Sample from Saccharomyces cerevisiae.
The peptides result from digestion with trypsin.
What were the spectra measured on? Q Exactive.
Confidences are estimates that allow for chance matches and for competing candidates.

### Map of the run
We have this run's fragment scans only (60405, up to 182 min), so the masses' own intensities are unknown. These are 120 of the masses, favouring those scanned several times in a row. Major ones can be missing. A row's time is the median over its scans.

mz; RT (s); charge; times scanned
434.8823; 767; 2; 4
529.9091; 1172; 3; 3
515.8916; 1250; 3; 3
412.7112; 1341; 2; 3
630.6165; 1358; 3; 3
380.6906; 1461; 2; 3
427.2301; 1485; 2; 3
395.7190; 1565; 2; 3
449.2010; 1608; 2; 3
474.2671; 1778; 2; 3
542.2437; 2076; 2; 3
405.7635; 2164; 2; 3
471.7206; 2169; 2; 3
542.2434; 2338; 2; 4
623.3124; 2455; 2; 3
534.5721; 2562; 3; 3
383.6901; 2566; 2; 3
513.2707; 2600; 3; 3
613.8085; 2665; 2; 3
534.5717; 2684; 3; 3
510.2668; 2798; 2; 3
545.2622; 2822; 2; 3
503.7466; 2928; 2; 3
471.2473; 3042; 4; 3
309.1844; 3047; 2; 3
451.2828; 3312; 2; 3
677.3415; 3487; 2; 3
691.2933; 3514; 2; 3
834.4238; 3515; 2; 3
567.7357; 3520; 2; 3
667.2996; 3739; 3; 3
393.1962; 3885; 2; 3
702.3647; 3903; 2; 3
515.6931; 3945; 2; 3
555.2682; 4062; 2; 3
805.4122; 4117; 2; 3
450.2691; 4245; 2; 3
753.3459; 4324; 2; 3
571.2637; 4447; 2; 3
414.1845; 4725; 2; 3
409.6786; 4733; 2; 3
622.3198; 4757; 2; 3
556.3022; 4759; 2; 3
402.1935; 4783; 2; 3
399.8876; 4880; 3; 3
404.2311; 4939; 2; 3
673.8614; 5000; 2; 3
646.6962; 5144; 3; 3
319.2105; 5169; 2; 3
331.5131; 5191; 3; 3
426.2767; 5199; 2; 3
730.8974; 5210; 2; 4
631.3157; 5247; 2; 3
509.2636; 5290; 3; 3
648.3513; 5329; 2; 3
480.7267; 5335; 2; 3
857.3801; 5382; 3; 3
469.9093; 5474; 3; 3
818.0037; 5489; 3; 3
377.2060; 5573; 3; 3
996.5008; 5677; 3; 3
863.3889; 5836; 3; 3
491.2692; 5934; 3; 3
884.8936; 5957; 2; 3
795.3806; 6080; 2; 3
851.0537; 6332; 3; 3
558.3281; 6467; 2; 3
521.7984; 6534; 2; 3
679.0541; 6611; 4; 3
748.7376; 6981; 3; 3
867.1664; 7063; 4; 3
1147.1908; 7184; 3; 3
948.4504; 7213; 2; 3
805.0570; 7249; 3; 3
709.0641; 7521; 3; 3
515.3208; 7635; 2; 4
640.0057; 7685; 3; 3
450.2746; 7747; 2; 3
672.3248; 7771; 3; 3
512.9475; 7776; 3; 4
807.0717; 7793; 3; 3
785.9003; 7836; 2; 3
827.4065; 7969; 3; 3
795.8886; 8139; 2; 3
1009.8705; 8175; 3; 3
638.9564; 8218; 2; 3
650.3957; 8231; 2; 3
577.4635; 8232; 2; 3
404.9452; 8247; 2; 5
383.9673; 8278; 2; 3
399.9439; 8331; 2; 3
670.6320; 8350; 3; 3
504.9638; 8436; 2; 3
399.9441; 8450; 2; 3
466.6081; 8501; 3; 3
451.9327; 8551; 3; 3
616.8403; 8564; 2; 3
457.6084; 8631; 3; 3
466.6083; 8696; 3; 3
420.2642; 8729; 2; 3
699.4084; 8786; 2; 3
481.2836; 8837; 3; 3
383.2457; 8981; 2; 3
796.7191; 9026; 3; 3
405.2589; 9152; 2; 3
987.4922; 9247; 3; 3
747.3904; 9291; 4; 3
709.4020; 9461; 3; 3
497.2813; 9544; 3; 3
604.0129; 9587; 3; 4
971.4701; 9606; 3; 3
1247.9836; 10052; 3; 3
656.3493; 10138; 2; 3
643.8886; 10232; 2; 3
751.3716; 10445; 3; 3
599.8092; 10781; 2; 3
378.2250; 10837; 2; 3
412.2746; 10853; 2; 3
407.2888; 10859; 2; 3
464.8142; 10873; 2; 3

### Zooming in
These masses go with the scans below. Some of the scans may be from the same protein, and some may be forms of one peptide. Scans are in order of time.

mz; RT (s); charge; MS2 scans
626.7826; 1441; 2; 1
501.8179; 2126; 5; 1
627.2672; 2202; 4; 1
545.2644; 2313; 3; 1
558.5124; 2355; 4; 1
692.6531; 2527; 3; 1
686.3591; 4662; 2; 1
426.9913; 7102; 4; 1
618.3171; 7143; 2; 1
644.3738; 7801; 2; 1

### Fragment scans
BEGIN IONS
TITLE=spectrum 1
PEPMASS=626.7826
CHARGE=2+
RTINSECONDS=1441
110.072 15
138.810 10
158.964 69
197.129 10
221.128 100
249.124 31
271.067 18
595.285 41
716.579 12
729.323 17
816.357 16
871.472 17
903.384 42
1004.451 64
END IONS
Top hit: TFTSSSSNHER, probability 90%
Protein: Manganese transporter SMF1 (SMF1, P38925)
Peak annotations: 110.072 -> imm. H, 221.128 -> a2, 249.124 -> b2, 729.323 -> y6, 816.357 -> y7, 903.384 -> y8, 1004.451 -> y9

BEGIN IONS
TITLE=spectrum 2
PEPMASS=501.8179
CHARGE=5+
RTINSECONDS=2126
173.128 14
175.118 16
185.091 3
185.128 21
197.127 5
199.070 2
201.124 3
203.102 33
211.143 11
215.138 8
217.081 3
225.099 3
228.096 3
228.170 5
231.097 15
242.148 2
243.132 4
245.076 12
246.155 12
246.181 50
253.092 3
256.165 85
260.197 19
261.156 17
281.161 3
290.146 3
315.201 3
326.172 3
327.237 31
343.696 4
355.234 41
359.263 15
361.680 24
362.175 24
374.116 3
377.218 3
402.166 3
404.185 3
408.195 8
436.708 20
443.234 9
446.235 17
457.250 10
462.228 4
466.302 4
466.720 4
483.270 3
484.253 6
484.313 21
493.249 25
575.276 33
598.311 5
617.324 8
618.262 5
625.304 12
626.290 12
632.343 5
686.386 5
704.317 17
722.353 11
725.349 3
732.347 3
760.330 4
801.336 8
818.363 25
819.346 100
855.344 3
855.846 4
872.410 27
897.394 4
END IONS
Top hit: TEITVDHTEEDSHNHQNNNDR, probability 90%
Protein: Manganese transporter SMF1 (SMF1, P38925)
Peak annotations: 175.118 -> y1, 203.102 -> a2, 231.097 -> b2, 290.146 -> y2, 326.172 -> b3-18, 404.185 -> y3, 618.262 -> y10^2, 760.330 -> y6, 855.344 -> y14^2, 855.846 -> y14^2 isotope, 897.394 -> y7

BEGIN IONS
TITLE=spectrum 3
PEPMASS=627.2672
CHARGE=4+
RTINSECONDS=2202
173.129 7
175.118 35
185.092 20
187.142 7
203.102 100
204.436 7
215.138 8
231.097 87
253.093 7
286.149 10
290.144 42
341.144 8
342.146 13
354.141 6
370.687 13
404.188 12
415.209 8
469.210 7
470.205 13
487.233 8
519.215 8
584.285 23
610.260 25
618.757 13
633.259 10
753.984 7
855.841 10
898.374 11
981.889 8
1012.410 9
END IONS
Compared with scan 2, the neutral mass is about 0.99 Da heavier. Shared peaks include that scan's b2, y1 and y2. Shifted by that mass, divided by the ion's charge: scan 2's y7 to 898.374, y10^2 to 618.757, y14^2 to 855.841.
Top hit: TEITVDHTEEDSHNHQNNN(deam)DR, probability 50%; alternatively TEITVDHTEEDSHNHQNN(deam)NDR, probability 45%
The peaks do not settle the modification site.
Protein: Manganese transporter SMF1 (SMF1, P38925)
Peak annotations, taking the likeliest candidate: 175.118 -> y1, 187.142 -> int(IT-28), 203.102 -> a2, 215.138 -> int(IT), 231.097 -> b2, 253.093 -> int(DH), 290.144 -> y2, 354.141 -> int(DHT), 519.215 -> y4, 618.757 -> y10^2, 633.259 -> y5, 855.841 -> y14^2, 898.374 -> y7, 981.889 -> y16^2, 1012.410 -> y8

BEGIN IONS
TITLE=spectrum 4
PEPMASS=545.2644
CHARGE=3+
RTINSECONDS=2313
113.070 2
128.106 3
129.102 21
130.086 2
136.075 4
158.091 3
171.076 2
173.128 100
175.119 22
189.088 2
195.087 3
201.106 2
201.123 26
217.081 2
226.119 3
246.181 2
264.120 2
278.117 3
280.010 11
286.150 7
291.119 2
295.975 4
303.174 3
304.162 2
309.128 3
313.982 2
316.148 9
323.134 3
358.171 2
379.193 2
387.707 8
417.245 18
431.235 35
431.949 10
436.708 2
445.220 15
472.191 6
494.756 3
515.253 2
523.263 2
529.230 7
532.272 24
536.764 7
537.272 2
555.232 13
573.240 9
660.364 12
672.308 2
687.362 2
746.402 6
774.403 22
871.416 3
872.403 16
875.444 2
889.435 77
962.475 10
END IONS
Top hit: HGNYTVSEEQDKVK, probability 90%
Protein: Manganese transporter SMF1 (SMF1, P38925)
Peak annotations: 129.102 -> y1-18, 130.086 -> y1-17, 136.075 -> imm. Y, 195.087 -> b2, 246.181 -> y2, 278.117 -> b5-18^2, 291.119 -> b3-18, 309.128 -> b3, 472.191 -> b4, 555.232 -> b5-18, 573.240 -> b5, 672.308 -> b6, 746.402 -> y6, 875.444 -> y7, 962.475 -> y8

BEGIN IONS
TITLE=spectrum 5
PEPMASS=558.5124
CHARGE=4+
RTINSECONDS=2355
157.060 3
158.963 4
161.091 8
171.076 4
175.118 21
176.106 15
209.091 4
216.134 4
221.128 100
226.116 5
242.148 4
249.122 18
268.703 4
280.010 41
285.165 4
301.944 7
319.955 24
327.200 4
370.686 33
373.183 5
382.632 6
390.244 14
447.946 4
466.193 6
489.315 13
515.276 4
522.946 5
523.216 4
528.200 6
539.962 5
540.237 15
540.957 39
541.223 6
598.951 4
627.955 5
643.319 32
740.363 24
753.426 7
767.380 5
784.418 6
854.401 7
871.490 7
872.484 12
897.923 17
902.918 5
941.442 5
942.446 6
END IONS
Top hit: TFTSSSSNHEREDTYVSKR, probability 99%
Protein: Manganese transporter SMF1 (SMF1, P38925)
Peak annotations: 175.118 -> y1, 221.128 -> a2, 249.122 -> b2, 390.244 -> y3, 466.193 -> b9-18^2, 489.315 -> y4, 598.951 -> y15^3, 627.955 -> y16^3, 753.426 -> y6, 767.380 -> y12^2, 854.401 -> y14^2, 897.923 -> y15^2, 941.442 -> y16^2

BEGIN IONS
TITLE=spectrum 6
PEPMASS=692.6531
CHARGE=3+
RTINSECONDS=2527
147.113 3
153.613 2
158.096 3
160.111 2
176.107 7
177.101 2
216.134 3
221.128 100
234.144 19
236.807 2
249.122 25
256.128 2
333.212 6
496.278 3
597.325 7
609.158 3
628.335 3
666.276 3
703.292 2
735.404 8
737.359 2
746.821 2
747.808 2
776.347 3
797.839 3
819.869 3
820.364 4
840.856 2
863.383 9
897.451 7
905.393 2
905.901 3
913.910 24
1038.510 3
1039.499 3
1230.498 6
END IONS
Top hit: TFTSSSSNHEREDTYVSK selected as M+1, probability 99%
Protein: Manganese transporter SMF1 (SMF1, P38925)
Peak annotations: 147.113 -> y1, 216.134 -> y2-18, 221.128 -> a2, 234.144 -> y2, 249.122 -> b2, 333.212 -> y3, 496.278 -> y4, 597.325 -> y5, 776.347 -> y13^2, 819.869 -> y14^2, 820.364 -> y14^2 isotope, 863.383 -> y15^2, 905.393 -> y16-17^2, 905.901 -> y16-17^2 isotope, 913.910 -> y16^2

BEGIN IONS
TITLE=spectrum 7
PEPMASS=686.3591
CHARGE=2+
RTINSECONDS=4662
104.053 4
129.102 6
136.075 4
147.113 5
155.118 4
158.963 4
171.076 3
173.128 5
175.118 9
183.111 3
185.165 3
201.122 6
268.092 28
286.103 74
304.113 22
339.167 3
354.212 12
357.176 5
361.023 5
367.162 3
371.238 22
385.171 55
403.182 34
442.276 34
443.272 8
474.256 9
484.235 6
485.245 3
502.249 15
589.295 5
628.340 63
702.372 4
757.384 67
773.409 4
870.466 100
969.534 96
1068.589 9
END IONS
Top hit: DSTVVIEGEAPVR, probability 99%
Protein: Manganese transporter SMF1 (SMF1, P38925)
Peak annotations: 173.128 -> int(TV-28), 175.118 -> y1, 183.111 -> int(TV-18), 201.122 -> int(TV), 286.103 -> b3-18, 304.113 -> b3, 354.212 -> y3-17, 371.238 -> y3, 385.171 -> b4-18, 403.182 -> b4, 442.276 -> y4, 474.256 -> a5, 484.235 -> b5-18, 502.249 -> b5, 628.340 -> y6, 757.384 -> y7, 870.466 -> y8, 969.534 -> y9

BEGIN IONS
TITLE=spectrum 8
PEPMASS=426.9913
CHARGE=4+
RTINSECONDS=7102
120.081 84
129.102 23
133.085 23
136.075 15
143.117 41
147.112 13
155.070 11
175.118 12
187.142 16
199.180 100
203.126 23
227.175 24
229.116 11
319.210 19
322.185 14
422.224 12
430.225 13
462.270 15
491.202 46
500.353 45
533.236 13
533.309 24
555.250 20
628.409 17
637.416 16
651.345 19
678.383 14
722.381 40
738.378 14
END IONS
Top hit: KYVAAIISHADTLFR, probability 99%
Protein: Serine/threonine-protein phosphatase T (PPT1, P53043)
Peak annotations: 120.081 -> imm. F, 136.075 -> imm. Y, 175.118 -> y1, 322.185 -> y2, 430.225 -> y7^2, 462.270 -> b4, 533.309 -> b5, 651.345 -> y5, 722.381 -> y6

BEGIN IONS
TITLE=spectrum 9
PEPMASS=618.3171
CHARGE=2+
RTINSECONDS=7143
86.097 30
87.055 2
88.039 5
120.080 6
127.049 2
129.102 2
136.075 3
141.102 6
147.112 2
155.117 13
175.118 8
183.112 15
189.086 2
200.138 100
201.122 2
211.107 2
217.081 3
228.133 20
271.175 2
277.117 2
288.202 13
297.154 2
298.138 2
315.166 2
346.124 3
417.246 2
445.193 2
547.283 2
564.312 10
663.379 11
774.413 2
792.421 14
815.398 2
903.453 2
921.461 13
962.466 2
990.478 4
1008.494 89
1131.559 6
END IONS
Top hit: NISEEVFELR, probability 99%
Protein: Manganese transporter SMF1 (SMF1, P38925)
Peak annotations: 86.097 -> imm. L/I, 87.055 -> a1, 120.080 -> imm. F, 175.118 -> y1, 183.112 -> int(IS-18), 189.086 -> int(SE-28), 200.138 -> a2, 201.122 -> int(IS), 211.107 -> b2-17, 217.081 -> int(SE), 228.133 -> b2, 271.175 -> y2-17, 277.117 -> int(FE), 288.202 -> y2, 297.154 -> b3-18, 298.138 -> b3-17, 315.166 -> b3, 346.124 -> int(SEE), 417.246 -> y3, 445.193 -> int(SEEV), 547.283 -> y4-17, 564.312 -> y4, 663.379 -> y5, 774.413 -> y6-18, 792.421 -> y6, 903.453 -> y7-18, 921.461 -> y7, 990.478 -> y8-18, 1008.494 -> y8

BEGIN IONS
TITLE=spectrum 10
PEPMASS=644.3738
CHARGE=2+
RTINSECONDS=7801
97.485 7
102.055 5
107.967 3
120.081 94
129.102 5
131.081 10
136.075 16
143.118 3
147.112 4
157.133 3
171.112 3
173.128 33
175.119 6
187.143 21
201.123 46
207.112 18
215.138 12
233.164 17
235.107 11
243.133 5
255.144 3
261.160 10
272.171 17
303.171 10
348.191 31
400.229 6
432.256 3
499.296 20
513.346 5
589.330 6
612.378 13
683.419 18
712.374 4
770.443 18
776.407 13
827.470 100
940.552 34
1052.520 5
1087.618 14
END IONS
Top hit: SLFLGSALVQPR, probability 99%
Protein: Manganese transporter SMF1 (SMF1, P38925)
Peak annotations: 120.081 -> imm. F, 143.118 -> int(LG-28), 171.112 -> int(LG), 173.128 -> a2, 175.119 -> y1, 201.123 -> b2, 233.164 -> int(LF-28), 255.144 -> y2-17, 261.160 -> int(LF), 272.171 -> y2, 348.191 -> b3, 400.229 -> y3, 499.296 -> y4, 612.378 -> y5, 683.419 -> y6, 770.443 -> y7, 827.470 -> y8, 940.552 -> y9, 1087.618 -> y10

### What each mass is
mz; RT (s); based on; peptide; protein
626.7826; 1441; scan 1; TFTSSSSNHER; SMF1
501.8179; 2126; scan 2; TEITVDHTEEDSHNHQNNNDR; SMF1
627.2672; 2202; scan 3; TEITVDHTEEDSHNHQNNN(deam)DR (site uncertain); SMF1
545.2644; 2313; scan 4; HGNYTVSEEQDKVK; SMF1
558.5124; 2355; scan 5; TFTSSSSNHEREDTYVSKR; SMF1
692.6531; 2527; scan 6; TFTSSSSNHEREDTYVSK selected as M+1; SMF1
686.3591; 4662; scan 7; DSTVVIEGEAPVR; SMF1
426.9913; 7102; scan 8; KYVAAIISHADTLFR; PPT1
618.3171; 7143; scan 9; NISEEVFELR; SMF1
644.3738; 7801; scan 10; SLFLGSALVQPR; SMF1

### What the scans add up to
- Scans 1, 2, 3, 4, 5, 6, 7, 9 and 10: 8 peptides of Manganese transporter SMF1 (SMF1, P38925). These scans cover residues 22-31, 35-66, 279-290, 298-311 and 492-512 of its 575 residues.